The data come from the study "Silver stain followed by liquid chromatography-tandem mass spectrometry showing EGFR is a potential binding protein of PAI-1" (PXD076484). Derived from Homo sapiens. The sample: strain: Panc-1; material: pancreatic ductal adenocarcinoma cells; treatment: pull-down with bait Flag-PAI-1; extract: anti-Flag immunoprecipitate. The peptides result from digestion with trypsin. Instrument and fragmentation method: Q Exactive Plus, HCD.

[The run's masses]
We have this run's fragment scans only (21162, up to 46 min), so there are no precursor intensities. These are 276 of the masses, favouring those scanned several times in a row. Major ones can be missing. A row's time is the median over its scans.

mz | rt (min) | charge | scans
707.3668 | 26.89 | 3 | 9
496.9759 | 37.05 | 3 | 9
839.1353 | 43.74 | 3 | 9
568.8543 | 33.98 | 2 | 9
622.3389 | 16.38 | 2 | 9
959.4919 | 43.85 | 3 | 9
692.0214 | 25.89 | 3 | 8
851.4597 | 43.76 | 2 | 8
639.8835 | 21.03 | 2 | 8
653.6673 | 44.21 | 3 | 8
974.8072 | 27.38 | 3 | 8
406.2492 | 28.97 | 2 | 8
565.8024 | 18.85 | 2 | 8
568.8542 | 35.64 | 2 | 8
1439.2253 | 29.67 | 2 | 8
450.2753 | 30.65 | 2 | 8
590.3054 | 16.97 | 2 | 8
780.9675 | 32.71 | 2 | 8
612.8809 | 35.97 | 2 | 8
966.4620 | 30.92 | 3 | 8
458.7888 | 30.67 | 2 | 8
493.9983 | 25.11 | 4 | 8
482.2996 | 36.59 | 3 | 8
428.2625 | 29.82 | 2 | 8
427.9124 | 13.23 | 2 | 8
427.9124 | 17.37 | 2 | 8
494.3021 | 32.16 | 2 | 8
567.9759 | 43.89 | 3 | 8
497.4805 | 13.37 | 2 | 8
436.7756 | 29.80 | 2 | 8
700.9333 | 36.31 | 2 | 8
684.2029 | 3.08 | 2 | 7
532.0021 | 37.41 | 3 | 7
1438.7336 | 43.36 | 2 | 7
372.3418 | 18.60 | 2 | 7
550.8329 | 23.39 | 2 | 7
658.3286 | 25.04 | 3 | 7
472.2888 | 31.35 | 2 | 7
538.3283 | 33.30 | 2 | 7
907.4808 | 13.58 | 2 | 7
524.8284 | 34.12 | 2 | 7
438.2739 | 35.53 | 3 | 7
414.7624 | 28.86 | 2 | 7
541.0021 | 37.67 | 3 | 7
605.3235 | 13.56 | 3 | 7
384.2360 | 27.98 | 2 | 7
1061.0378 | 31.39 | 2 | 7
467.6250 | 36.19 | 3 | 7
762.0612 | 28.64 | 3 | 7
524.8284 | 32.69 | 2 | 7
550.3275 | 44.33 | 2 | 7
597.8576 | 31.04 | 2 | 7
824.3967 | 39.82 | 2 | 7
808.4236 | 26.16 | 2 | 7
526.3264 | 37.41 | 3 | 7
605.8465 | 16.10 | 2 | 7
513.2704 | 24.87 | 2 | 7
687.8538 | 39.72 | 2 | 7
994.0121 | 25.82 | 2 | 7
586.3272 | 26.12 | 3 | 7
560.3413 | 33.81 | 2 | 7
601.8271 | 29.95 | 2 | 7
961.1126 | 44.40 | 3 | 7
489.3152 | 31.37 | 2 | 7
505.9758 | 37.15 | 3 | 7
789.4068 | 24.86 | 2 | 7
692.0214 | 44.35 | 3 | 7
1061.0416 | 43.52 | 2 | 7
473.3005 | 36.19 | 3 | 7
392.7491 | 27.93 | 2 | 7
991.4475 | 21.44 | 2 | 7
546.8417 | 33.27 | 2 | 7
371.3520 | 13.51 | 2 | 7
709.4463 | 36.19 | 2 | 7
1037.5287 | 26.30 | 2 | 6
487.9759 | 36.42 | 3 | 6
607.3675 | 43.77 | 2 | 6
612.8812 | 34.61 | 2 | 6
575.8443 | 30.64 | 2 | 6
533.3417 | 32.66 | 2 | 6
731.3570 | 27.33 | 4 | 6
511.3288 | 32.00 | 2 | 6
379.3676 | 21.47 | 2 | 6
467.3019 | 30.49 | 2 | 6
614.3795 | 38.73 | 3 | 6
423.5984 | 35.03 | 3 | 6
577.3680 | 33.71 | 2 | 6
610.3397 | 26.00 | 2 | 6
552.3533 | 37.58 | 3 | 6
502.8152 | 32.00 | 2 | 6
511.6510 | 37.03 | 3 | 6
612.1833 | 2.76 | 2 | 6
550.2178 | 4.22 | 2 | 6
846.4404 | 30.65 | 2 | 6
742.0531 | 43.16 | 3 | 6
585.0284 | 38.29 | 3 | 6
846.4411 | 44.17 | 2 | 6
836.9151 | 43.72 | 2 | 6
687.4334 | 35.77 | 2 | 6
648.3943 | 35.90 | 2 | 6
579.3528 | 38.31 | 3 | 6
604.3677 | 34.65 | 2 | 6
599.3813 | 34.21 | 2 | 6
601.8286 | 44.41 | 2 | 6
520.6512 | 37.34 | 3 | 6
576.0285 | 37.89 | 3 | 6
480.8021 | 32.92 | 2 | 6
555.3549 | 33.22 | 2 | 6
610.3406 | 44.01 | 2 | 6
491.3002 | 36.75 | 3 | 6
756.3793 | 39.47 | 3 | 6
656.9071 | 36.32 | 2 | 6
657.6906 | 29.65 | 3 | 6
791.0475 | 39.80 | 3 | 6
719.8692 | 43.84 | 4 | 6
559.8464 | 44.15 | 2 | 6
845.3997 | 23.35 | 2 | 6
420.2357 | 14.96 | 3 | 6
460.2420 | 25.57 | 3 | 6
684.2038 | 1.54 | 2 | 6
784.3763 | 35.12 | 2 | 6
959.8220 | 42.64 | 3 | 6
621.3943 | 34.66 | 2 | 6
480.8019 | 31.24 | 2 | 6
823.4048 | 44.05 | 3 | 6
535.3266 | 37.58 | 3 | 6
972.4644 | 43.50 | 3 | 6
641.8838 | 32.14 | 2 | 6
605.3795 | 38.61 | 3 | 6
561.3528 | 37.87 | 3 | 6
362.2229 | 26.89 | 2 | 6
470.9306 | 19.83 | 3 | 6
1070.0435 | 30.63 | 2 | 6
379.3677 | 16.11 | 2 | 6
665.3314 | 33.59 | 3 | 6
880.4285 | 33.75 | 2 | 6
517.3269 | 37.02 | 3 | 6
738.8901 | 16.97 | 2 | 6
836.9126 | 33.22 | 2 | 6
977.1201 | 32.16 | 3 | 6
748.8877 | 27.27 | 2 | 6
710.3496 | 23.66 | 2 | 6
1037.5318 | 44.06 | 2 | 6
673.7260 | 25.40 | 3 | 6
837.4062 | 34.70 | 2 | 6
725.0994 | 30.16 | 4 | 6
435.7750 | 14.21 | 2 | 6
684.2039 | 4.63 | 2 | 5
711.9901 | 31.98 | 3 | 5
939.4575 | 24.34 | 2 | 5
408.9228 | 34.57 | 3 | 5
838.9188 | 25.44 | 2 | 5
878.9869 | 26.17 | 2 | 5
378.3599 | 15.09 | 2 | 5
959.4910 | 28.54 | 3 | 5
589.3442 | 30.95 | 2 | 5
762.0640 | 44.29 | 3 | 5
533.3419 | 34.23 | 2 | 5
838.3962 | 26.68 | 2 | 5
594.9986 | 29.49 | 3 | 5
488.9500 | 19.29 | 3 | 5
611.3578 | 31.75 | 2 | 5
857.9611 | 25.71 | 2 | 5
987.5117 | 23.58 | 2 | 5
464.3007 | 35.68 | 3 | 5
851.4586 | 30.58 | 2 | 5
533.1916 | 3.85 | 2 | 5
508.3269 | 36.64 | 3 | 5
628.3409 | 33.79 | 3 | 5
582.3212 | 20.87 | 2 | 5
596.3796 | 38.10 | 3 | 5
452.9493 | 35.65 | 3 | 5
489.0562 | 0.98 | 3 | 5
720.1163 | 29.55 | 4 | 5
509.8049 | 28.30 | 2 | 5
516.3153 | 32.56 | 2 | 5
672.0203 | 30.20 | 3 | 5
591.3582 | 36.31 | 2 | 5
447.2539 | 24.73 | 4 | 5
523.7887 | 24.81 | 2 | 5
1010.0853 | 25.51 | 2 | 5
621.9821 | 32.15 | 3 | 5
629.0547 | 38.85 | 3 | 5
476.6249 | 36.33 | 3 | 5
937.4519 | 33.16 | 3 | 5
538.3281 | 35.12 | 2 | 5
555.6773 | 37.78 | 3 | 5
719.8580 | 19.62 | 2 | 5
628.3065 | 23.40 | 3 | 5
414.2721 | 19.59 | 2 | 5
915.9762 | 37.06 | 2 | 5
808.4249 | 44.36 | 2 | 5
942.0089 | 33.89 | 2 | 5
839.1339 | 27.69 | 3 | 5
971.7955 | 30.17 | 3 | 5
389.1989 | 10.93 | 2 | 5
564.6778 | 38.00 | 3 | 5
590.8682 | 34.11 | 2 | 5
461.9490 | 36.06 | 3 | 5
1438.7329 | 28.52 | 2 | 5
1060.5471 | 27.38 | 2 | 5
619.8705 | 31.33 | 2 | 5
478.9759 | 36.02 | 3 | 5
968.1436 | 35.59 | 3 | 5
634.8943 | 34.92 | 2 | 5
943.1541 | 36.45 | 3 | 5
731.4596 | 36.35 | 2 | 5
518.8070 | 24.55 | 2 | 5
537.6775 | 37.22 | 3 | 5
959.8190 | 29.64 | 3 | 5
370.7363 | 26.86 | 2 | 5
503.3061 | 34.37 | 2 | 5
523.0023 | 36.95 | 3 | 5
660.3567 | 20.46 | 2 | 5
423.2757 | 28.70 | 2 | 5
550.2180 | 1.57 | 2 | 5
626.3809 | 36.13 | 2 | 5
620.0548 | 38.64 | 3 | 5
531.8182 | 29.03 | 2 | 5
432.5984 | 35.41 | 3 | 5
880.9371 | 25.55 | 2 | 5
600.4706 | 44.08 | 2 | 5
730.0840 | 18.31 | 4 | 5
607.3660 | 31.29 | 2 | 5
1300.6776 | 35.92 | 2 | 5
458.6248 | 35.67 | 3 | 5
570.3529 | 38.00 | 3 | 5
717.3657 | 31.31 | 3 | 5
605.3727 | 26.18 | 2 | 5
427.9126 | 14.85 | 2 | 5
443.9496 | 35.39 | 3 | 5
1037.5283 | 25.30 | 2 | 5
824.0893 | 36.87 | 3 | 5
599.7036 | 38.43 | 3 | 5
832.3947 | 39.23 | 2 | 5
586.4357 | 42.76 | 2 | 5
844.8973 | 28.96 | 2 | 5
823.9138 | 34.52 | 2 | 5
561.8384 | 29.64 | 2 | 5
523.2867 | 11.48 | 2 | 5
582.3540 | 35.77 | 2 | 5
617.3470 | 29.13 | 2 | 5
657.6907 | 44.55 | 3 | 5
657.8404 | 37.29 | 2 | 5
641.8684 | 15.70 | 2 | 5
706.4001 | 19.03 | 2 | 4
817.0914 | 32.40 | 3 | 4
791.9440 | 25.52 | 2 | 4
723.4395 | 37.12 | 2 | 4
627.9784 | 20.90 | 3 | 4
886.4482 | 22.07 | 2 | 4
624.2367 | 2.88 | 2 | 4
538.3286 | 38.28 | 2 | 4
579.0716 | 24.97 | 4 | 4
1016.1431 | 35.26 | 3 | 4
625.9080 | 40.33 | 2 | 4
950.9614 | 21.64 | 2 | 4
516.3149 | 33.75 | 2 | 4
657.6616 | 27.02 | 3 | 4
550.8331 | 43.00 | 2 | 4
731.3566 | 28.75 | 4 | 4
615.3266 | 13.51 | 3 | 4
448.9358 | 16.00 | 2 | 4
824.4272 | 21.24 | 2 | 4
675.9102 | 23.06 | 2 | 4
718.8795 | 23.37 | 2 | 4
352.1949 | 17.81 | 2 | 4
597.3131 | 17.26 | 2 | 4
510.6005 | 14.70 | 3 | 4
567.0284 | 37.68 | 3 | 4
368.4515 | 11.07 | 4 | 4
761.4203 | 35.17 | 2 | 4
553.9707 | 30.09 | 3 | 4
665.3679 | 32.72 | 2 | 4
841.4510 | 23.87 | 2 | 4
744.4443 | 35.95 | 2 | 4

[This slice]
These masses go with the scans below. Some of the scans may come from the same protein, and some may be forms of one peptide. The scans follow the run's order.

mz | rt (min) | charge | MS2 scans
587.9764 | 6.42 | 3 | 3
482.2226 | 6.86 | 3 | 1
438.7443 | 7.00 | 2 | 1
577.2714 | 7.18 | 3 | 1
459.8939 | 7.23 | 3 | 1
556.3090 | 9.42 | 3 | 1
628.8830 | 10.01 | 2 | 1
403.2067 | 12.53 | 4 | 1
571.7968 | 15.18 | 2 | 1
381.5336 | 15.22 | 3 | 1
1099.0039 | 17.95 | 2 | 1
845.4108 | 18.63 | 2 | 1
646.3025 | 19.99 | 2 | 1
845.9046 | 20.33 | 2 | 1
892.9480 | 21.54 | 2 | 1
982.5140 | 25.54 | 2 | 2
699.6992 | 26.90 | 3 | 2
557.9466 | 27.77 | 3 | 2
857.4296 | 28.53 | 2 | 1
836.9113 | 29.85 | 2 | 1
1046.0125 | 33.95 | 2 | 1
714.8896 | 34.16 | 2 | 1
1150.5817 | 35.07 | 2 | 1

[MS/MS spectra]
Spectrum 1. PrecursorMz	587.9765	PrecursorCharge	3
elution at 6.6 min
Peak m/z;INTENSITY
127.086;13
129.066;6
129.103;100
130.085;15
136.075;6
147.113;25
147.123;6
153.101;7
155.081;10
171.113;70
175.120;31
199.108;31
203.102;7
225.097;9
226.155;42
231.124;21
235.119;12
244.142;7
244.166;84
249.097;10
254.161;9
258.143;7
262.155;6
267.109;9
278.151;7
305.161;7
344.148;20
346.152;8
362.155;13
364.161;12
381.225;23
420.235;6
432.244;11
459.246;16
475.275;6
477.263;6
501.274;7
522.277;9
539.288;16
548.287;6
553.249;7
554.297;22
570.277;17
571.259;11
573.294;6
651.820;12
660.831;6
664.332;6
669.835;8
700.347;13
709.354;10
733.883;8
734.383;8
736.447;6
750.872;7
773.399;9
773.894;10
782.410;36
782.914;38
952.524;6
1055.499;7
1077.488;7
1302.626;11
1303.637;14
Sequence: TPPKEEQSENLKHPK
Match confidence: 99%
Other contenders: none close
From: Protein odr-4 homolog (ODR4, Q5SWX8)
Labelled peaks: 129.103 is y1-H2O, 130.085 is y1-NH3, 147.113 is y1, 171.113 is a2, 199.108 is b2, 226.155 is y2-H2O, 244.166 is y2, 278.151 is b3-H2O, 381.225 is y3, 554.297 is y14 3+, 660.831 is y11-H2O 2+, 664.332 is b6-H2O, 669.835 is y11 2+, 709.354 is internal PPKEEQ, 733.883 is y12 2+, 734.383 is y12 2+ isotope, 736.447 is y6, 750.872 is b13-H2O 2+, 773.399 is y13-H2O 2+, 773.894 is y13-NH3 2+, 782.410 is y13 2+, 782.914 is y13 2+ isotope, 952.524 is y8

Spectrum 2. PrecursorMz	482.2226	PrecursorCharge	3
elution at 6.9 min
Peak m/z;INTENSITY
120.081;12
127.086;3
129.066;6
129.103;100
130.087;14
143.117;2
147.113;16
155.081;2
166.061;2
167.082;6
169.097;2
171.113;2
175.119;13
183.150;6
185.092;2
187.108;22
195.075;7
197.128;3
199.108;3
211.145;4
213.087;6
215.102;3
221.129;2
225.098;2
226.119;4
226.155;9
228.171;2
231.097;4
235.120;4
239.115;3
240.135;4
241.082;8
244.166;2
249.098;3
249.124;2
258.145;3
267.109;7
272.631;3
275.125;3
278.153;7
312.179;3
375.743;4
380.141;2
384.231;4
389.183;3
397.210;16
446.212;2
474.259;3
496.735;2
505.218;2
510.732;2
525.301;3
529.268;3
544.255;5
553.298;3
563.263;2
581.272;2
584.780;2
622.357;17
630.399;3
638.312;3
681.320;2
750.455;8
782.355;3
Sequence: EEEFKTHHEMK
Match confidence: 99%
Other contenders: none close
From: Bcl-2-associated transcription factor 1 (BCLAF1, Q9NYF8)
Labelled peaks: 120.081 is imm(F), 129.103 is y1-H2O, 130.087 is y1-NH3, 147.113 is y1, 231.097 is a2, 241.082 is b2-H2O, 272.631 is y4 2+, 278.153 is y2, 389.183 is y3-H2O, 505.218 is internal THHE, 510.732 is b8-H2O 2+, 529.268 is y8 2+, 544.255 is y4, 584.780 is y9-H2O 2+, 681.320 is y5, 782.355 is y6

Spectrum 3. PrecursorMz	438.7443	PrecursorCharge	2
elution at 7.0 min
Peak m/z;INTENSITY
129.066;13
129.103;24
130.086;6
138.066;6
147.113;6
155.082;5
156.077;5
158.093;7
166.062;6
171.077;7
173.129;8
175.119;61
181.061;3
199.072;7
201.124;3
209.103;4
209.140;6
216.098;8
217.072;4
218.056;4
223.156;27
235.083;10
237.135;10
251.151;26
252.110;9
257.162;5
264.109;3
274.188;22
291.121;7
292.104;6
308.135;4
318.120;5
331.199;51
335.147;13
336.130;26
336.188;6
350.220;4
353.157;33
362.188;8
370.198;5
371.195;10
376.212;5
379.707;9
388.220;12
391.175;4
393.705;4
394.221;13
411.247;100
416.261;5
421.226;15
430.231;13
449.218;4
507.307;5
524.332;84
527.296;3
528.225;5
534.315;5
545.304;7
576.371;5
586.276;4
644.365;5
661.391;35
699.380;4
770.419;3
Sequence: QSHHLVR
Match confidence: 70%
Other contenders: none close
Labelled peaks: 158.093 is y1-NH3, 175.119 is y1, 199.072 is b2-NH3, 216.098 is b2, 223.156 is internal HL-CO, 251.151 is internal HL, 257.162 is y2-NH3, 274.188 is y2, 331.199 is y5 2+, 335.147 is b3-H2O, 336.130 is b3-NH3, 350.220 is internal HLV, 353.157 is b3, 430.231 is prec-NH3 2+, 507.307 is y4-NH3, 524.332 is y4, 586.276 is b5-NH3, 644.365 is y5-NH3, 661.391 is y5
Likely co-fragmented peptide: EAAHHAGPELQR, 3+, precursor 439.22. Ions: 416.261 is y3, 545.304 is y4, 699.380 is y6, 770.419 is y7

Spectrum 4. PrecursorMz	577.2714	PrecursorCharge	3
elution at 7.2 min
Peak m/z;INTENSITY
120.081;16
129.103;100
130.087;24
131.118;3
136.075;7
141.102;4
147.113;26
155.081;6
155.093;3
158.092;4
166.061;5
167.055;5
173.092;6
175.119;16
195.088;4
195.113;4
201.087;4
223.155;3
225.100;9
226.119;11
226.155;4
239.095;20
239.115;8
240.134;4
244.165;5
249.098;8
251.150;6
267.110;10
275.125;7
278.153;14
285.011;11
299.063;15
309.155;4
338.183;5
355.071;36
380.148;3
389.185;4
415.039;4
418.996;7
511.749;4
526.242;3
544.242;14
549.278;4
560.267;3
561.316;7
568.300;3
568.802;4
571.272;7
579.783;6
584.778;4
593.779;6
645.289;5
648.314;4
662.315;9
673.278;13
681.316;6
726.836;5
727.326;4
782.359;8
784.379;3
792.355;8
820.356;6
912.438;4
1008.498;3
Relative to scan 2, this peptide measures about 285.15 Da heavier. The peaks in common include that scan's y1, y2, y5 and y6.
Sequence: EREEEFKTHHEMK
Match confidence: 99%
Other contenders: none close
From: Bcl-2-associated transcription factor 1 (BCLAF1, Q9NYF8)
Labelled peaks: 120.081 is imm(F), 129.103 is y1-H2O, 130.087 is y1-NH3, 147.113 is y1, 278.153 is y2, 389.185 is y3-H2O, 526.242 is y4-H2O, 544.242 is b4, 571.272 is prec-H2O 3+, 584.778 is b9-H2O 2+, 593.779 is b9 2+, 645.289 is a5, 662.315 is b10 2+, 673.278 is b5, 681.316 is y5, 726.836 is b11 2+, 782.359 is y6, 792.355 is b12 2+, 820.356 is b6

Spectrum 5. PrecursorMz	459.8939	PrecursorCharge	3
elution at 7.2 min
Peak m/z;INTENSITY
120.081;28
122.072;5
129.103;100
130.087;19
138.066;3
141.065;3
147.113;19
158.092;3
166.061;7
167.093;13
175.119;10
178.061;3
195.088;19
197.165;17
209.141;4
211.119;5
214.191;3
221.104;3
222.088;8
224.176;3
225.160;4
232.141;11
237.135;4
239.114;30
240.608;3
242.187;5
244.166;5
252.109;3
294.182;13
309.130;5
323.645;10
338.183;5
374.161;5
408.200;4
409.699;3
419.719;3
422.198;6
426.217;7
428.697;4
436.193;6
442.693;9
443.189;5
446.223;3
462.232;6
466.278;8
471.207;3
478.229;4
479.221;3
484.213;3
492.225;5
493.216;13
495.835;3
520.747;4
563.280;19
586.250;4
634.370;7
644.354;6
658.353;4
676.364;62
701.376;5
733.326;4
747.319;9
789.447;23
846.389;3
Sequence: THVDSHGHNVFK
Match confidence: 99%
Other contenders: none close
From: DNA replication licensing factor MCM2 (MCM2, P49736)
Labelled peaks: 120.081 is imm(F), 129.103 is y1-H2O, 130.087 is y1-NH3, 147.113 is y1, 211.119 is a2, 221.104 is b2-H2O, 239.114 is b2, 294.182 is y2, 309.130 is internal GHN, 338.183 is b3, 408.200 is internal GHNV, 419.719 is y7 2+, 436.193 is b8 2+, 484.213 is b9-H2O 2+, 493.216 is b9 2+, 520.747 is y9 2+, 644.354 is y5, 701.376 is y6
Likely co-fragmented peptide: KILTTEGR, 2+, precursor 459.27. Ions: 175.119 is y1, 232.141 is y2, 242.187 is b2, 462.232 is y4, 563.280 is y5, 676.364 is y6, 789.447 is y7

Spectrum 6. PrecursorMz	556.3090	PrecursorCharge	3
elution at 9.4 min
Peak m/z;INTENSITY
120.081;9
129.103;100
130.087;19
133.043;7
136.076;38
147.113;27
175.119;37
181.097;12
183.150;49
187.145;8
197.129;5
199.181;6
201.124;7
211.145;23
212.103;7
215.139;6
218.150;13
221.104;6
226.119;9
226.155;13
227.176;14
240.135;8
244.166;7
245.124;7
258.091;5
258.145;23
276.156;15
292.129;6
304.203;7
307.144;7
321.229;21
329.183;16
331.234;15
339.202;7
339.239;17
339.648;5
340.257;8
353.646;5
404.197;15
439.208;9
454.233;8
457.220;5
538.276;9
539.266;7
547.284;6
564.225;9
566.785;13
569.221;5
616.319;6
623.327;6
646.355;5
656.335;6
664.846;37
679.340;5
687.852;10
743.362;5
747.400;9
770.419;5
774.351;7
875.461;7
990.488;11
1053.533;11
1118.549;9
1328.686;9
Sequence: KPIPLQDQTVRDEK
Match confidence: 99%
Other contenders: none close
From: G patch domain-containing protein 1 (GPATCH1, Q9BRR8)
Labelled peaks: 129.103 is y1-H2O, 130.087 is y1-NH3, 147.113 is y1, 226.155 is b2, 258.145 is y2-H2O, 276.156 is y2, 321.229 is b3-H2O, 329.183 is internal QTV, 339.202 is internal PLQ, 339.239 is b3, 454.233 is internal PLQD, 547.284 is y4, 616.319 is y10 2+, 646.355 is y5, 656.335 is y11-NH3 2+, 664.846 is y11 2+, 747.400 is y6, 875.461 is y7, 990.488 is y8, 1118.549 is y9, 1328.686 is y11

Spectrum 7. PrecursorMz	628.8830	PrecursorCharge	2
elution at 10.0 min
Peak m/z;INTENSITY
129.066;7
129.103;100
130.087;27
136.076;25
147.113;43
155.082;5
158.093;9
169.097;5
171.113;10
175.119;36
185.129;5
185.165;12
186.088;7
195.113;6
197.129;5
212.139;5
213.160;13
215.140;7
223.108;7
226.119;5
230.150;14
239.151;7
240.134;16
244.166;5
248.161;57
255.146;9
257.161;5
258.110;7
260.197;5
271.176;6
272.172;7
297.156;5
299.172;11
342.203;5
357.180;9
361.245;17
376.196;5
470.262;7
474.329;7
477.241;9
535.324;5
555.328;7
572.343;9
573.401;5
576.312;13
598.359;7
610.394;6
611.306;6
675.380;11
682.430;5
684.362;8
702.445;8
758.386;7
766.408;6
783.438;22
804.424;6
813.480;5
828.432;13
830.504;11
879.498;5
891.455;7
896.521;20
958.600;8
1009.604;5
Sequence: LGQKQEVIITK
Match confidence: 99%
Other contenders: none close
From: Helicase-like transcription factor (HLTF, Q14527)
Labelled peaks: 129.103 is y1-H2O, 130.087 is y1-NH3, 147.113 is y1, 158.093 is internal GQ-CO, 171.113 is b2, 185.165 is internal VI-CO, 186.088 is internal GQ, 197.129 is internal IT-H2O, 213.160 is internal VI, 215.140 is internal IT, 230.150 is y2-H2O, 248.161 is y2, 257.161 is internal QK, 258.110 is internal QE, 271.176 is a3, 299.172 is b3, 342.203 is internal EVI, 357.180 is internal QEV, 361.245 is y3, 470.262 is internal QEVI, 474.329 is y4, 555.328 is b5, 572.343 is y10 2+, 573.401 is y5, 702.445 is y6, 766.408 is b7-NH3, 783.438 is b7, 813.480 is y7-NH3, 830.504 is y7, 879.498 is b8-NH3, 896.521 is b8, 958.600 is y8, 1009.604 is b9

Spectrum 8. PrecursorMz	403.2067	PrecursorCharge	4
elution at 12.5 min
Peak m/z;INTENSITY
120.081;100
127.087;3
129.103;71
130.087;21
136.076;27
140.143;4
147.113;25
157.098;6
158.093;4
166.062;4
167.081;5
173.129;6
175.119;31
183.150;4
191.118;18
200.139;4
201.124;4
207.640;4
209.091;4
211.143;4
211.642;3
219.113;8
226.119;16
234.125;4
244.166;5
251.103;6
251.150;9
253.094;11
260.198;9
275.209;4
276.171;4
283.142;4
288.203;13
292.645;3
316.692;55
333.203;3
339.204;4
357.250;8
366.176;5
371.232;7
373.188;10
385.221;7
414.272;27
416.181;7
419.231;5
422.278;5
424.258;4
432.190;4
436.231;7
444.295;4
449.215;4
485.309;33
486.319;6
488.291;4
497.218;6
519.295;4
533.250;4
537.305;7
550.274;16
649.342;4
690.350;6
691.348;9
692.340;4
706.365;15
Sequence: MLHDYIGDKDFKK
Match confidence: 99%
Other contenders: none close
From: Puromycin-sensitive aminopeptidase (NPEPPS, P55786) (or a close relative)
Labelled peaks: 120.081 is imm(F), 129.103 is y1-H2O, 130.087 is y1-NH3, 136.076 is imm(Y), 147.113 is y1, 211.642 is y3 2+, 275.209 is y2, 333.203 is y5 2+, 366.176 is internal LHD, 416.181 is internal GDKD, 419.231 is y7 2+, 422.278 is y3, 497.218 is b4, 519.295 is y4-H2O, 537.305 is y4

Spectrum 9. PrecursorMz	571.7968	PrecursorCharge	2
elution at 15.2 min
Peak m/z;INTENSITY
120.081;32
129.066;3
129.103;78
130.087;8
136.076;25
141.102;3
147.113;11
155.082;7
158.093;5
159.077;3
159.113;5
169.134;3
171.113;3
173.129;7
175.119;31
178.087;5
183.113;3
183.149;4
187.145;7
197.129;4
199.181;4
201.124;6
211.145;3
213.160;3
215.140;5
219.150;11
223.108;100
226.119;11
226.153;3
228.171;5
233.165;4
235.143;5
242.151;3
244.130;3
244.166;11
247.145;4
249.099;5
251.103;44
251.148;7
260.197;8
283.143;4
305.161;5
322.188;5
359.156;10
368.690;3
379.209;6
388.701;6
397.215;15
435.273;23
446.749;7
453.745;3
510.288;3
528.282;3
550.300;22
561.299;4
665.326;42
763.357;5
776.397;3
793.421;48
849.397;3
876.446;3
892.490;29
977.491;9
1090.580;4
Sequence: SYVKDDIFR
Match confidence: 99%
Other contenders: none close
From: Sequestosome-1 (SQSTM1, Q13501)
Labelled peaks: 120.081 is imm(F), 136.076 is imm(Y), 158.093 is y1-NH3, 175.119 is y1, 223.108 is a2, 228.171 is internal VK, 244.130 is internal KD, 251.103 is b2, 305.161 is y2-NH3, 322.188 is y2, 359.156 is internal KDD, 388.701 is y6-NH3 2+, 397.215 is y6 2+, 435.273 is y3, 446.749 is y7 2+, 528.282 is y8 2+, 550.300 is y4, 665.326 is y5, 776.397 is y6-NH3, 793.421 is y6, 892.490 is y7

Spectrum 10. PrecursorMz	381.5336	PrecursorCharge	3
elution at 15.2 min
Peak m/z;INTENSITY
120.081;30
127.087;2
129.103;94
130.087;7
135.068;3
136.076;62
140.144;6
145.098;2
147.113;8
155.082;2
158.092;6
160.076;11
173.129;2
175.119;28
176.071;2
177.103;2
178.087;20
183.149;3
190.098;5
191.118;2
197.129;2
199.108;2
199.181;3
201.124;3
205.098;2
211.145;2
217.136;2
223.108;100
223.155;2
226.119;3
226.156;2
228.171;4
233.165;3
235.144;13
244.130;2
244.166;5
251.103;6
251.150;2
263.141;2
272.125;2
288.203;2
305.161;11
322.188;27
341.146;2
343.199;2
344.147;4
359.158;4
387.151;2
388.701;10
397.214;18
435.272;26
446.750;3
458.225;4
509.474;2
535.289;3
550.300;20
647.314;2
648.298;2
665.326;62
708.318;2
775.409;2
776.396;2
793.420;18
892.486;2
The same neutral mass as scan 9, at another charge and at about the same time. Shared peaks include that scan's y2, y3, y4, y5, y6, y6 2+, y7 and y7 2+.
Sequence: SYVKDDIFR
Match confidence: 99%
Other contenders: none close
From: Sequestosome-1 (SQSTM1, Q13501)
Labelled peaks: 120.081 is imm(F), 136.076 is imm(Y), 158.092 is y1-NH3, 175.119 is y1, 223.108 is a2, 228.171 is internal VK, 235.144 is internal YV-CO, 244.130 is internal KD, 251.103 is b2, 263.141 is internal YV, 305.161 is y2-NH3, 322.188 is y2, 343.199 is internal VKD, 344.147 is internal DDI, 359.158 is internal KDD, 388.701 is y6-NH3 2+, 397.214 is y6 2+, 435.272 is y3, 446.750 is y7 2+, 458.225 is internal VKDD, 550.300 is y4, 647.314 is y5-H2O, 648.298 is y5-NH3, 665.326 is y5, 708.318 is b6, 775.409 is y6-H2O, 776.396 is y6-NH3, 793.420 is y6, 892.486 is y7

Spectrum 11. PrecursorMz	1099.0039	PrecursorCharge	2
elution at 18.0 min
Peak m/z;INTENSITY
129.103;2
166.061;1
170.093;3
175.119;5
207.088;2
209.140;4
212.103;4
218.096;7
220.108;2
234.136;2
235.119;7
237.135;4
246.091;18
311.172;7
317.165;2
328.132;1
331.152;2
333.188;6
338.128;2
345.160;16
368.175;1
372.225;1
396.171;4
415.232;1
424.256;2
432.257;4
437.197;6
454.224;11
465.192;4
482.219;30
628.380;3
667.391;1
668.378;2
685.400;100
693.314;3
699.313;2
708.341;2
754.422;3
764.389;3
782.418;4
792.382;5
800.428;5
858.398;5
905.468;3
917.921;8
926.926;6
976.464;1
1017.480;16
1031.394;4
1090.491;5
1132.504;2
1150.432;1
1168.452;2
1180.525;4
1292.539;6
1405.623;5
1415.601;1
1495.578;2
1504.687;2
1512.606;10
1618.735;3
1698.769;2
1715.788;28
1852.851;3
Sequence: NMVHPNVIC(+57.02)DGC(+57.02)N(+0.98)GPVVGTR
Match confidence: 99%
Other contenders: none close
From: Sequestosome-1 (SQSTM1, Q13501)
Labelled peaks: 175.119 is y1, 209.140 is internal VH-CO, 212.103 is internal PN, 218.096 is a2, 235.119 is internal HP, 237.135 is internal VH, 246.091 is b2, 311.172 is internal PNV, 317.165 is a3, 328.132 is b3-NH3, 333.188 is y3, 345.160 is b3, 368.175 is internal MVH, 415.232 is y4-NH3, 424.256 is internal PNVI, 432.257 is y4, 454.224 is a4, 465.192 is b4-NH3, 482.219 is b4, 628.380 is y6, 667.391 is y7-H2O, 668.378 is y7-NH3, 685.400 is y7, 693.314 is b6, 699.313 is internal PNVIC(+57.02)D, 764.389 is a7, 782.418 is y8-H2O, 792.382 is b7, 800.428 is y8, 858.398 is y16 2+, 905.468 is b8, 917.921 is y17-H2O 2+, 926.926 is y17 2+, 976.464 is y18 2+, 1017.480 is y10, 1090.491 is prec-NH3 2+, 1132.504 is y11, 1180.525 is b10, 1292.539 is y12, 1405.623 is y13, 1495.578 is b13-NH3, 1504.687 is y14, 1512.606 is b13, 1618.735 is y15, 1698.769 is y16-NH3, 1715.788 is y16, 1852.851 is y17

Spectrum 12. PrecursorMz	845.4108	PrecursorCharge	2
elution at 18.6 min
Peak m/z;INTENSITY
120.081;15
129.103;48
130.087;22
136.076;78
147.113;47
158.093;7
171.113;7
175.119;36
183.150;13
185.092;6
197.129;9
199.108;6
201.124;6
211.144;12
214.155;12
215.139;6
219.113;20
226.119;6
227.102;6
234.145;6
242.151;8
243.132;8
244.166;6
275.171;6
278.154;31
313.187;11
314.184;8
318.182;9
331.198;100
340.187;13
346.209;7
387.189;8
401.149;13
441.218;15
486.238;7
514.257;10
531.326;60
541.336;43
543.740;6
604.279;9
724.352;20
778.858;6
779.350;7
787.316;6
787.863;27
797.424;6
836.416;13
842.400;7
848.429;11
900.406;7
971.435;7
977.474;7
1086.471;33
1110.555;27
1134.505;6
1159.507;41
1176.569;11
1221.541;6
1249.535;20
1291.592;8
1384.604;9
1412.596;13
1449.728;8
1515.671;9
Sequence: IERDAQEMADSLGVR
Match confidence: 90%
Other contenders: none close
From: Eukaryotic translation initiation factor 5B (EIF5B, O60841)
Labelled peaks: 158.093 is y1-NH3, 175.119 is y1, 215.139 is a2, 243.132 is b2, 314.184 is y3-NH3, 387.189 is internal ADSL, 531.326 is y5, 724.352 is y13 2+, 836.416 is prec-H2O 2+, 842.400 is b7, 848.429 is y8, 977.474 is y9, 1159.507 is b10, 1176.569 is y11, 1291.592 is y12
Likely co-fragmented peptide: DQREEELGEYYMK, 2+, precursor 845.38. Ions: 147.113 is y1, 278.154 is y2, 441.218 is y3, 604.279 is y4, 900.406 is b7, 1086.471 is b9, 1249.535 is b10, 1412.596 is b11

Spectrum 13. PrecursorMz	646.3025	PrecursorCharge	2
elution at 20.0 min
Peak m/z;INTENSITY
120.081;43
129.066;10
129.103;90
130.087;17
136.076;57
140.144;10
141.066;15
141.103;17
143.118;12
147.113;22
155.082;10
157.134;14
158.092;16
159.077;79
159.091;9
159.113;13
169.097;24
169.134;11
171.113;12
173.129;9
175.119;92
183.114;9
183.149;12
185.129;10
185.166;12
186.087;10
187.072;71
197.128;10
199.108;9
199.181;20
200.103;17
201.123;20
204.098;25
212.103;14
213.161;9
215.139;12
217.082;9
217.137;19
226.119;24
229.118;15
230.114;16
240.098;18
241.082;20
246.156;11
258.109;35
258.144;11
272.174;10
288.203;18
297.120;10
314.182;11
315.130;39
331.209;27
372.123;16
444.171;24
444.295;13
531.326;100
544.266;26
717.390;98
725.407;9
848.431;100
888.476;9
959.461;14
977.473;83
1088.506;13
Against scan 12, this peptide measures about 398.22 Da lighter. Recurring here: scan 12's y1, y5, y8 and y9.
Sequence: DAQEMADSLGVR
Match confidence: 99%
Other contenders: none close
From: Eukaryotic translation initiation factor 5B (EIF5B, O60841)
Labelled peaks: 143.118 is internal LG-CO, 158.092 is y1-NH3, 159.077 is a2, 171.113 is internal LG, 173.129 is internal SL-CO, 175.119 is y1, 183.114 is internal SL-H2O, 187.072 is b2, 200.103 is internal AQ, 201.123 is internal SL, 230.114 is internal QE-CO, 240.098 is internal QE-H2O, 258.109 is internal QE, 258.144 is internal SLG, 297.120 is b3-H2O, 314.182 is y3-NH3, 315.130 is b3, 331.209 is y3, 444.171 is b4, 444.295 is y4, 531.326 is y5, 544.266 is y10-H2O 2+, 717.390 is y7, 848.431 is y8, 959.461 is y9-H2O, 977.473 is y9, 1088.506 is y10-NH3

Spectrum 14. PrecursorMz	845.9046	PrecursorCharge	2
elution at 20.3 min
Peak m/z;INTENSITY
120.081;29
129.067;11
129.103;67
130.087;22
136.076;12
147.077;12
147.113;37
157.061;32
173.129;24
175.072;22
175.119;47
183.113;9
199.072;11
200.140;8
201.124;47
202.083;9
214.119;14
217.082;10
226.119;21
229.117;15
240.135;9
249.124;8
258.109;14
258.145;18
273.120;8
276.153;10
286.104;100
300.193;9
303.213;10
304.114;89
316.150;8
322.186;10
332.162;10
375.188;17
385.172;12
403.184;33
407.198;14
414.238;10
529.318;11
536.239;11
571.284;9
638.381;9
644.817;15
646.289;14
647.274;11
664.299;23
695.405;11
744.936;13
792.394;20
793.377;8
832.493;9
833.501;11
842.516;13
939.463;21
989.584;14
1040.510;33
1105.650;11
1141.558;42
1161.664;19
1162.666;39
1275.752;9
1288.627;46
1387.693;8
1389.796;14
Sequence: SSEVFTTFKQEMEK
Match confidence: 99%
Other contenders: none close
From: Alpha-taxilin (TXLNA, P40222)
Labelled peaks: 120.081 is imm(F), 129.103 is y1-H2O, 130.087 is y1-NH3, 147.077 is a2, 147.113 is y1, 157.061 is b2-H2O, 175.072 is b2, 199.072 is internal SE-H2O, 217.082 is internal SE, 229.117 is internal EV, 249.124 is internal FT, 258.109 is internal QE, 258.145 is y2-H2O, 276.153 is y2, 286.104 is b3-H2O, 304.114 is b3, 316.150 is internal SEV, 375.188 is a4, 385.172 is b4-H2O, 403.184 is b4, 407.198 is y3, 536.239 is y4, 571.284 is y9 2+, 644.817 is y10 2+, 646.289 is y5-H2O, 647.274 is y5-NH3, 664.299 is y5, 792.394 is y6, 793.377 is y13-H2O 2+, 939.463 is y7, 1040.510 is y8, 1141.558 is y9, 1288.627 is y10, 1387.693 is y11
Likely co-fragmented peptide: SLVNLGGSKSISISVAR, 2+, precursor 844.49. Ions: 175.119 is y1, 201.124 is b2, 300.193 is b3, 414.238 is b4, 832.493 is y8, 1161.664 is y12

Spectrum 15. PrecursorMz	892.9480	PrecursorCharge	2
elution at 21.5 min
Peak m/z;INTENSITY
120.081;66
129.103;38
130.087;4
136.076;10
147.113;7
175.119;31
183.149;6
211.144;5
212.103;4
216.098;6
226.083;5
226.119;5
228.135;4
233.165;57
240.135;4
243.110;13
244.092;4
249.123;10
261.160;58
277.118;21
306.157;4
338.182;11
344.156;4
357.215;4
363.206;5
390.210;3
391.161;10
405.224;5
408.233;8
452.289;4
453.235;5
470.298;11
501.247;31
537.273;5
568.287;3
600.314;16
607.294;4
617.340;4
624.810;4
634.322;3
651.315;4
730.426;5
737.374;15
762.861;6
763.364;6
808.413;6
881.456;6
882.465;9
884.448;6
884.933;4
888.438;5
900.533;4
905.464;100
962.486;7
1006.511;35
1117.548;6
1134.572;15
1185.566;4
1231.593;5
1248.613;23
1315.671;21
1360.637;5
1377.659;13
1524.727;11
Sequence: FLFENQTPAHVYYR
Match confidence: 90%
Other contenders: none close
From: U2 snRNP-associated SURP motif-containing protein (U2SURP, O15042)
Labelled peaks: 120.081 is imm(F), 136.076 is imm(Y), 175.119 is y1, 216.098 is internal EN-CO, 226.083 is internal EN-H2O, 233.165 is a2, 243.110 is internal NQ, 244.092 is internal EN, 249.123 is internal FE-CO, 261.160 is b2, 277.118 is internal FE, 306.157 is internal PAH, 338.182 is y2, 344.156 is internal NQT, 391.161 is internal FEN, 405.224 is internal PAHV, 408.233 is b3, 453.235 is y7 2+, 501.247 is y3, 537.273 is b4, 568.287 is internal PAHVY, 600.314 is y4, 624.810 is y10 2+, 651.315 is b5, 737.374 is y5, 762.861 is y12 2+, 763.364 is y12 2+ isotope, 808.413 is y6, 888.438 is y7-NH3, 905.464 is y7, 1006.511 is y8, 1117.548 is y9-NH3, 1134.572 is y9, 1185.566 is b10, 1231.593 is y10-NH3, 1248.613 is y10, 1360.637 is y11-NH3, 1377.659 is y11, 1524.727 is y12

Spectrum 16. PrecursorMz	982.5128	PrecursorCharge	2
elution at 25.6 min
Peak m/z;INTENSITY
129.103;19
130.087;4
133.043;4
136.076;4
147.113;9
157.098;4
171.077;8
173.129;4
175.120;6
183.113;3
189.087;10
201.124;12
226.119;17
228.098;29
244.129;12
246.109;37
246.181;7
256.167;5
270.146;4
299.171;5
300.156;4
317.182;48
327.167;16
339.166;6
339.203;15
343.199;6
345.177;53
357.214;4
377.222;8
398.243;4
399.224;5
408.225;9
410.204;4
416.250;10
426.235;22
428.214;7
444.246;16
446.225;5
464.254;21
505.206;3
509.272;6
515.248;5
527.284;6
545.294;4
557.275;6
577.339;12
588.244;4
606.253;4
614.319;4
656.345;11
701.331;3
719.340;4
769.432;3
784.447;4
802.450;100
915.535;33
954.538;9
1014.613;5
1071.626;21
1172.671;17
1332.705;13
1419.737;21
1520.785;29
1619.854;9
Sequence: TSGVVTSC(+57.02)TGVLPQLSMVK
Match confidence: 99%
Other contenders: none close
From: DNA replication licensing factor MCM2 (MCM2, P49736)
Labelled peaks: 129.103 is y1-H2O, 130.087 is y1-NH3, 133.043 is imm(C(cam)), 147.113 is y1, 157.098 is internal GV, 171.077 is b2-H2O, 173.129 is internal VT-CO, 183.113 is internal VT-H2O, 189.087 is b2, 201.124 is internal VT, 226.119 is internal PQ, 228.098 is b3-H2O, 244.129 is internal SGV, 246.109 is b3, 246.181 is y2, 256.167 is internal GVV, 317.182 is a4, 327.167 is b4-H2O, 339.203 is internal LPQ, 343.199 is internal SGVV, 345.177 is b4, 357.214 is internal GVVT, 377.222 is y3, 416.250 is a5, 426.235 is b5-H2O, 444.246 is b5, 464.254 is y4, 527.284 is b6-H2O, 545.294 is b6, 557.275 is internal PQLSM, 577.339 is y5, 614.319 is b7-H2O, 656.345 is internal PQLSMV, 784.447 is y7-H2O, 802.450 is y7, 915.535 is y8, 1071.626 is y10, 1172.671 is y11, 1332.705 is y12, 1419.737 is y13, 1520.785 is y14, 1619.854 is y15

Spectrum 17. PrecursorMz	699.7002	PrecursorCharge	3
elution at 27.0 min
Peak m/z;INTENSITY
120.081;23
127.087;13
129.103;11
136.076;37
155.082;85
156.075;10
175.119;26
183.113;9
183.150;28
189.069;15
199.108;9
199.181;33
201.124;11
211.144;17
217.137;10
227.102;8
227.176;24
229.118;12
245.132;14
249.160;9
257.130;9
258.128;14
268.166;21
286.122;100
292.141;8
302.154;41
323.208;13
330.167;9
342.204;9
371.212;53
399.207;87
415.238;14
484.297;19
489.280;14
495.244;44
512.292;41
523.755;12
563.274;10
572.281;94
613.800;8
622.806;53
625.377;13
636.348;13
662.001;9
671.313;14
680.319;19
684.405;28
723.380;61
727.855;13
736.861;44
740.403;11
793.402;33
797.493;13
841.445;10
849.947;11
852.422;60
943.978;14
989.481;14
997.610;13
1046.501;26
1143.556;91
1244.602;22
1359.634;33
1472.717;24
Sequence: IPGMLIIDTPGHESFSNLR
Match confidence: 99%
Other contenders: none close
From: Eukaryotic translation initiation factor 5B (EIF5B, O60841)
Labelled peaks: 120.081 is imm(F), 127.087 is internal PG-CO, 155.082 is internal PG, 175.119 is y1, 183.150 is a2, 189.069 is internal GM, 199.108 is internal TP, 199.181 is internal LI-CO, 201.124 is internal ID-CO, 211.144 is b2, 217.137 is internal ML-CO, 227.176 is internal LI, 229.118 is internal ID, 245.132 is internal ML, 268.166 is b3, 286.122 is internal PGM, 292.141 is internal PGH, 302.154 is internal GML, 330.167 is internal IDT, 342.204 is internal IID, 371.212 is a4, 399.207 is b4, 415.238 is internal GMLI, 484.297 is a5, 489.280 is y4, 495.244 is y8 2+, 512.292 is b5, 523.755 is y9 2+, 563.274 is y10-H2O 2+, 572.281 is y10 2+, 613.800 is y11-H2O 2+, 622.806 is y11 2+, 625.377 is b6, 636.348 is y5, 662.001 is y18 3+, 671.313 is y12-H2O 2+, 680.319 is y12 2+, 723.380 is y6, 727.855 is y13-H2O 2+, 736.861 is y13 2+, 793.402 is y14 2+, 849.947 is y15 2+, 852.422 is y7, 943.978 is y17 2+, 989.481 is y8, 1046.501 is y9, 1143.556 is y10, 1244.602 is y11, 1359.634 is y12, 1472.717 is y13

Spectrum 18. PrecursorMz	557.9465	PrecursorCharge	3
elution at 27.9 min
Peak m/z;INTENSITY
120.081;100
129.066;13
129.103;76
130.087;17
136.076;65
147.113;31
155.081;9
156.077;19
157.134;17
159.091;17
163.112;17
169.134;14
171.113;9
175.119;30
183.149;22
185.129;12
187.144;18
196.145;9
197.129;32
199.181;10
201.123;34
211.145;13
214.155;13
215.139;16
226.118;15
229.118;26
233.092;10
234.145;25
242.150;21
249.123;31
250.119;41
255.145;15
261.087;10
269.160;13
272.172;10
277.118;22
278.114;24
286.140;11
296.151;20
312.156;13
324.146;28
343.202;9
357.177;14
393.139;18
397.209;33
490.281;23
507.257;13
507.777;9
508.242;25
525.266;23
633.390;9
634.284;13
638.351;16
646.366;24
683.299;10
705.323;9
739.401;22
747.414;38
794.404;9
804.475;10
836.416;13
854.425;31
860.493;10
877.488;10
Sequence: NYDIGAALDTIQYSK
Match confidence: 99%
Other contenders: none close
From: Sequestosome-1 (SQSTM1, Q13501)
Labelled peaks: 129.103 is y1-H2O, 130.087 is y1-NH3, 136.076 is imm(Y), 147.113 is y1, 234.145 is y2, 242.150 is internal IGA, 250.119 is a2, 261.087 is b2-NH3, 278.114 is b2, 286.140 is internal DIG, 357.177 is internal DIGA, 393.139 is b3, 397.209 is y3, 507.257 is y4-H2O, 508.242 is y4-NH3, 525.266 is y4, 634.284 is b6, 638.351 is y5, 705.323 is b7, 739.401 is y6, 836.416 is y7-H2O, 854.425 is y7

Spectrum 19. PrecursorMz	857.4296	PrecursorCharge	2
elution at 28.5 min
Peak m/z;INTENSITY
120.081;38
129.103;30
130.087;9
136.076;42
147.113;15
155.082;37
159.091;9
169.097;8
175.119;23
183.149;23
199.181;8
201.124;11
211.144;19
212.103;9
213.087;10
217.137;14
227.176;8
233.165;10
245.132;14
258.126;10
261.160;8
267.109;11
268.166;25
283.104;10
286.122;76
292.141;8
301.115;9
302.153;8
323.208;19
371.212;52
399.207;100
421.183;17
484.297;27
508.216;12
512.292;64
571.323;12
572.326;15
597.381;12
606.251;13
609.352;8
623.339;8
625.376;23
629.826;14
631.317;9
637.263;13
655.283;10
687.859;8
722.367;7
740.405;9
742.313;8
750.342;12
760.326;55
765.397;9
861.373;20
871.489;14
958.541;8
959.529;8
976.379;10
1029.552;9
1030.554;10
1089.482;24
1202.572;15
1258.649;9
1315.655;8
Compared with scan 17, this peptide measures about 383.23 Da lighter. Shared peaks include scan 17's b2, b3, b4, b5 and b6. Moved by the same mass: scan 17's y8 to 606.251 (y5 here), y10 to 760.326 (y7 here), y11 to 861.373 (y8 here), y13 to 1089.482 (y10 here).
Sequence: IPGMLIIDTPGHESFS
Match confidence: 99%
Other contenders: none close
From: Eukaryotic translation initiation factor 5B (EIF5B, O60841)
Labelled peaks: 120.081 is imm(F), 183.149 is a2, 211.144 is b2, 268.166 is b3, 286.122 is internal PGM, 292.141 is internal PGH, 302.153 is internal GML, 371.212 is a4, 399.207 is b4, 421.183 is internal PGHE, 484.297 is a5, 508.216 is internal PGHES, 512.292 is b5, 597.381 is a6, 606.251 is y5, 623.339 is b12 2+, 625.376 is b6, 655.283 is internal PGHESF, 687.859 is b13 2+, 722.367 is b14-H2O 2+, 742.313 is y7-H2O, 760.326 is y7, 861.373 is y8, 1089.482 is y10, 1202.572 is y11, 1315.655 is y12

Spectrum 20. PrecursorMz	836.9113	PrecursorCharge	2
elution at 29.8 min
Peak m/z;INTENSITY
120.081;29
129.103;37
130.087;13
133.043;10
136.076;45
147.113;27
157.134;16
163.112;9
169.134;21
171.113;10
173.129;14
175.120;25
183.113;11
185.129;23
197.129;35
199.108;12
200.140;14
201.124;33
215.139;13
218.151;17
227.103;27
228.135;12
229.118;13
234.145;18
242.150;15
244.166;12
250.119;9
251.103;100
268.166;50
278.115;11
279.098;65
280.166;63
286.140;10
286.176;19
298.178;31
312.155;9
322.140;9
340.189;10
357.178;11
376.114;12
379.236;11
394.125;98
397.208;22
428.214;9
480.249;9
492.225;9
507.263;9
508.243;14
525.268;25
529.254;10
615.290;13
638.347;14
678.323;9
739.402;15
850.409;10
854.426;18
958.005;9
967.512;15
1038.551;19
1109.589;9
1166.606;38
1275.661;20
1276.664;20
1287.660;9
Compared with scan 18, the neutral mass is about 0.99 Da heavier. The peaks in common include scan 18's y1, y2, y3, y4, y5, y6 and y7. Moved by the same mass: scan 18's b2 to 279.098, b3 to 394.125.
Sequence: N(+0.98)YDIGAALDTIQYSK
Match confidence: 98%
Other contenders: none close
From: Sequestosome-1 (SQSTM1, Q13501)
Labelled peaks: 129.103 is y1-H2O, 130.087 is y1-NH3, 136.076 is imm(Y), 147.113 is y1, 157.134 is internal AL-CO, 171.113 is internal IG, 185.129 is internal AL, 197.129 is internal TI-H2O, 201.124 is internal DI-CO, 215.139 is internal TI, 229.118 is internal DI, 234.145 is y2, 242.150 is internal IQ, 251.103 is a2, 279.098 is b2, 286.140 is internal DIG, 357.178 is internal DIGA, 376.114 is b3-H2O, 394.125 is b3, 397.208 is y3, 508.243 is y4-NH3, 525.268 is y4, 638.347 is y5, 739.402 is y6, 854.426 is y7, 967.512 is y8, 1038.551 is y9, 1109.589 is y10, 1166.606 is y11

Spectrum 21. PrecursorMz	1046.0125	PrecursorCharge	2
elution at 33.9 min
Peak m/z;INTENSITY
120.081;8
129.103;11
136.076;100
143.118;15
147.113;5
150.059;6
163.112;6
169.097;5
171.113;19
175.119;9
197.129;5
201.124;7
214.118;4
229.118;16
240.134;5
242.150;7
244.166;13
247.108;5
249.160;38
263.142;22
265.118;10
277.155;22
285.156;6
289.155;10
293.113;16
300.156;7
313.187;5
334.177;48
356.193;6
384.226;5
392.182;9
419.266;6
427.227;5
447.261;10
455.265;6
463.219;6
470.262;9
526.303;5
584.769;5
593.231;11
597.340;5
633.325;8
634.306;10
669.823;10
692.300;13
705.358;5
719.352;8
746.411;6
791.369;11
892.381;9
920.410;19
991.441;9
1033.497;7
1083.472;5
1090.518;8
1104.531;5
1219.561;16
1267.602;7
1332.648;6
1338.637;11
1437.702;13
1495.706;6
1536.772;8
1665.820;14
Sequence: AVYLGELPHDQDVVEYIM
Match confidence: 99%
Other contenders: none close
From: UDP-glucose:glycoprotein glucosyltransferase 1 (UGGT1, Q9NYU2)
Labelled peaks: 136.076 is imm(Y), 143.118 is a2, 150.059 is y1, 171.113 is b2, 201.124 is internal VE-CO, 229.118 is internal VE, 249.160 is internal YL-CO, 263.142 is y2, 265.118 is internal EY-CO, 277.155 is internal YL, 293.113 is internal EY, 300.156 is internal LGE, 334.177 is b3, 392.182 is internal VEY, 419.266 is a4, 447.261 is b4, 463.219 is internal YLGE, 593.231 is internal PHDQD, 633.325 is b6, 669.823 is b12 2+, 692.300 is internal PHDQDV, 719.352 is b13 2+, 746.411 is b7, 1338.637 is b12, 1437.702 is b13, 1536.772 is b14, 1665.820 is b15

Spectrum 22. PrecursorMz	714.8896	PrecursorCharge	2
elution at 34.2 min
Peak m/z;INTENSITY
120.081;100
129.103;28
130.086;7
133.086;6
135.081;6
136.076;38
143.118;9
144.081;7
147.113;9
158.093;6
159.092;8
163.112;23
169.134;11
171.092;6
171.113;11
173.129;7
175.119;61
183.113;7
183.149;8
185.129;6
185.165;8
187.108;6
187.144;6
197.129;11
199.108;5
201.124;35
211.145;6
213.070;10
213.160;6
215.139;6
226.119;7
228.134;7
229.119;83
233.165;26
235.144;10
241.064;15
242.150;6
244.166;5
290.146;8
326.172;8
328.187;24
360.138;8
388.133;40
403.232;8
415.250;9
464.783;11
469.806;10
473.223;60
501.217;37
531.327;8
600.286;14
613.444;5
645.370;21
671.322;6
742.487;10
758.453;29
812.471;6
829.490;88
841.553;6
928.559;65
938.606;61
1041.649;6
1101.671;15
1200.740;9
Sequence: C(+39.99)PFIVALNKIDR
Match confidence: 75%
Other contenders: none close
From: Eukaryotic translation initiation factor 5B (EIF5B, O60841), if the peptide is right
Labelled peaks: 120.081 is imm(F), 143.118 is internal VA-CO, 158.093 is y1-NH3, 171.113 is internal VA, 175.119 is y1, 185.129 is internal AL, 185.165 is internal IV-CO, 201.124 is internal ID-CO, 213.070 is a2, 213.160 is internal IV, 228.134 is internal LN, 229.119 is internal ID, 241.064 is b2, 290.146 is y2, 360.138 is a3, 388.133 is b3, 403.232 is y3, 415.250 is y7 2+, 464.783 is y8 2+, 473.223 is a4, 501.217 is b4, 531.327 is y4, 600.286 is b5, 645.370 is y5, 671.322 is b6, 758.453 is y6, 812.471 is y7-NH3, 829.490 is y7, 928.559 is y8, 1041.649 is y9

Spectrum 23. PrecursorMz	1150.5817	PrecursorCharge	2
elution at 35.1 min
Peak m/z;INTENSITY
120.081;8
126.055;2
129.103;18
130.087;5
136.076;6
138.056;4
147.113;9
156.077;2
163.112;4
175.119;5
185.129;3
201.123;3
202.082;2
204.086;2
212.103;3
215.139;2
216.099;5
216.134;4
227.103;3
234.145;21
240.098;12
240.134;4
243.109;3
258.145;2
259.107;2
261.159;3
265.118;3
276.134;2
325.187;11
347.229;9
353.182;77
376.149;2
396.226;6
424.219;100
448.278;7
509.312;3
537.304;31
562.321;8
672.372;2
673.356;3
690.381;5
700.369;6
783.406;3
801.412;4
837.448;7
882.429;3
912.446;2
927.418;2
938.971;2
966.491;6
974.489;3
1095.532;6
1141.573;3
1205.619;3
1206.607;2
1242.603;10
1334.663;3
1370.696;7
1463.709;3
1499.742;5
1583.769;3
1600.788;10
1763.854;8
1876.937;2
Sequence: (-17.03)-QQLALYTEKFEEFQNTLSK
Match confidence: 99%
Other contenders: none close
From: Alpha-taxilin (TXLNA, P40222)
Labelled peaks: 120.081 is imm(F), 129.103 is y1-H2O, 130.087 is y1-NH3, 136.076 is imm(Y), 147.113 is y1, 185.129 is internal LA, 201.123 is internal LS, 212.103 is a2, 215.139 is internal TL, 216.099 is internal NT, 216.134 is y2-H2O, 234.145 is y2, 240.098 is b2, 240.134 is internal EK-H2O, 243.109 is internal QN, 258.145 is internal EK, 265.118 is internal YT, 276.134 is internal FQ, 325.187 is a3, 347.229 is y3, 353.182 is b3, 396.226 is a4, 424.219 is b4, 448.278 is y4, 509.312 is a5, 537.304 is b5, 562.321 is y5, 672.372 is y6-H2O, 673.356 is y6-NH3, 690.381 is y6, 700.369 is b6, 783.406 is b7-H2O, 801.412 is b7, 837.448 is y7, 882.429 is y14 2+, 912.446 is b8-H2O, 938.971 is y15 2+, 966.491 is y8, 974.489 is y16 2+, 1095.532 is y9, 1141.573 is prec-H2O 2+, 1205.619 is b10, 1242.603 is y10, 1334.663 is b11, 1370.696 is y11, 1463.709 is b12, 1499.742 is y12, 1583.769 is y13-NH3, 1600.788 is y13, 1763.854 is y14, 1876.937 is y15

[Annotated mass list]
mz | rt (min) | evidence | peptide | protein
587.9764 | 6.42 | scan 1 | TPPKEEQSENLKHPK | ODR4
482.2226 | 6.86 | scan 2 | EEEFKTHHEMK | BCLAF1
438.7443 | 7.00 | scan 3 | QSHHLVR (uncertain) | -
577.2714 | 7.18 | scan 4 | EREEEFKTHHEMK | BCLAF1
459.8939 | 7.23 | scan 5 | THVDSHGHNVFK | MCM2
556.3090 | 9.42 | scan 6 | KPIPLQDQTVRDEK | GPATCH1
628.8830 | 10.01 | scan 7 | LGQKQEVIITK | HLTF
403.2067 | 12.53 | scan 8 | MLHDYIGDKDFKK | NPEPPS (or a close relative)
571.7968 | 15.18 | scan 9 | SYVKDDIFR | SQSTM1
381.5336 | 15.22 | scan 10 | SYVKDDIFR | SQSTM1
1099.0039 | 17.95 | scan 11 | NMVHPNVIC(+57.02)DGC(+57.02)N(+0.98)GPVVGTR | SQSTM1
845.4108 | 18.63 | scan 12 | IERDAQEMADSLGVR | EIF5B
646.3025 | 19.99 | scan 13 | DAQEMADSLGVR | EIF5B
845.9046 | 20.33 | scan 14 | SSEVFTTFKQEMEK | TXLNA
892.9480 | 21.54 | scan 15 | FLFENQTPAHVYYR | U2SURP
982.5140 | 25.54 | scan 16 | TSGVVTSC(+57.02)TGVLPQLSMVK | MCM2
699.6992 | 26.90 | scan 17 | IPGMLIIDTPGHESFSNLR | EIF5B
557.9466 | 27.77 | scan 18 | NYDIGAALDTIQYSK | SQSTM1
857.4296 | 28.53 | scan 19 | IPGMLIIDTPGHESFS | EIF5B
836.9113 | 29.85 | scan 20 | N(+0.98)YDIGAALDTIQYSK | SQSTM1
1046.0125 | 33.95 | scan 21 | AVYLGELPHDQDVVEYIM | UGGT1
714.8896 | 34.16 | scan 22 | C(+39.99)PFIVALNKIDR (uncertain) | EIF5B, if the peptide is right
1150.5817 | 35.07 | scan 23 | (-17.03)-QQLALYTEKFEEFQNTLSK | TXLNA

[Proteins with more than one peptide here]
- Scans 2 and 4: 2 peptides of Bcl-2-associated transcription factor 1 (BCLAF1, Q9NYF8). These scans cover residues 772-784 of its 920 residues.
- Scans 5 and 16: 2 peptides of DNA replication licensing factor MCM2 (MCM2, P49736). These scans cover residues 205-216 and 308-326 of its 904 residues.
- Scans 9, 10, 11, 18 and 20: 3 peptides of Sequestosome-1 (SQSTM1, Q13501). These scans cover residues 88-96, 120-139 and 421-435 of its 440 residues.
- Scans 12, 13, 17 and 19: 4 peptides of Eukaryotic translation initiation factor 5B (EIF5B, O60841). These scans cover residues 695-713 and 1041-1055 of its 1220 residues. Scan 22 may belong here too.
- Scans 14 and 23: 2 peptides of Alpha-taxilin (TXLNA, P40222). These scans cover residues 385-417 of its 546 residues.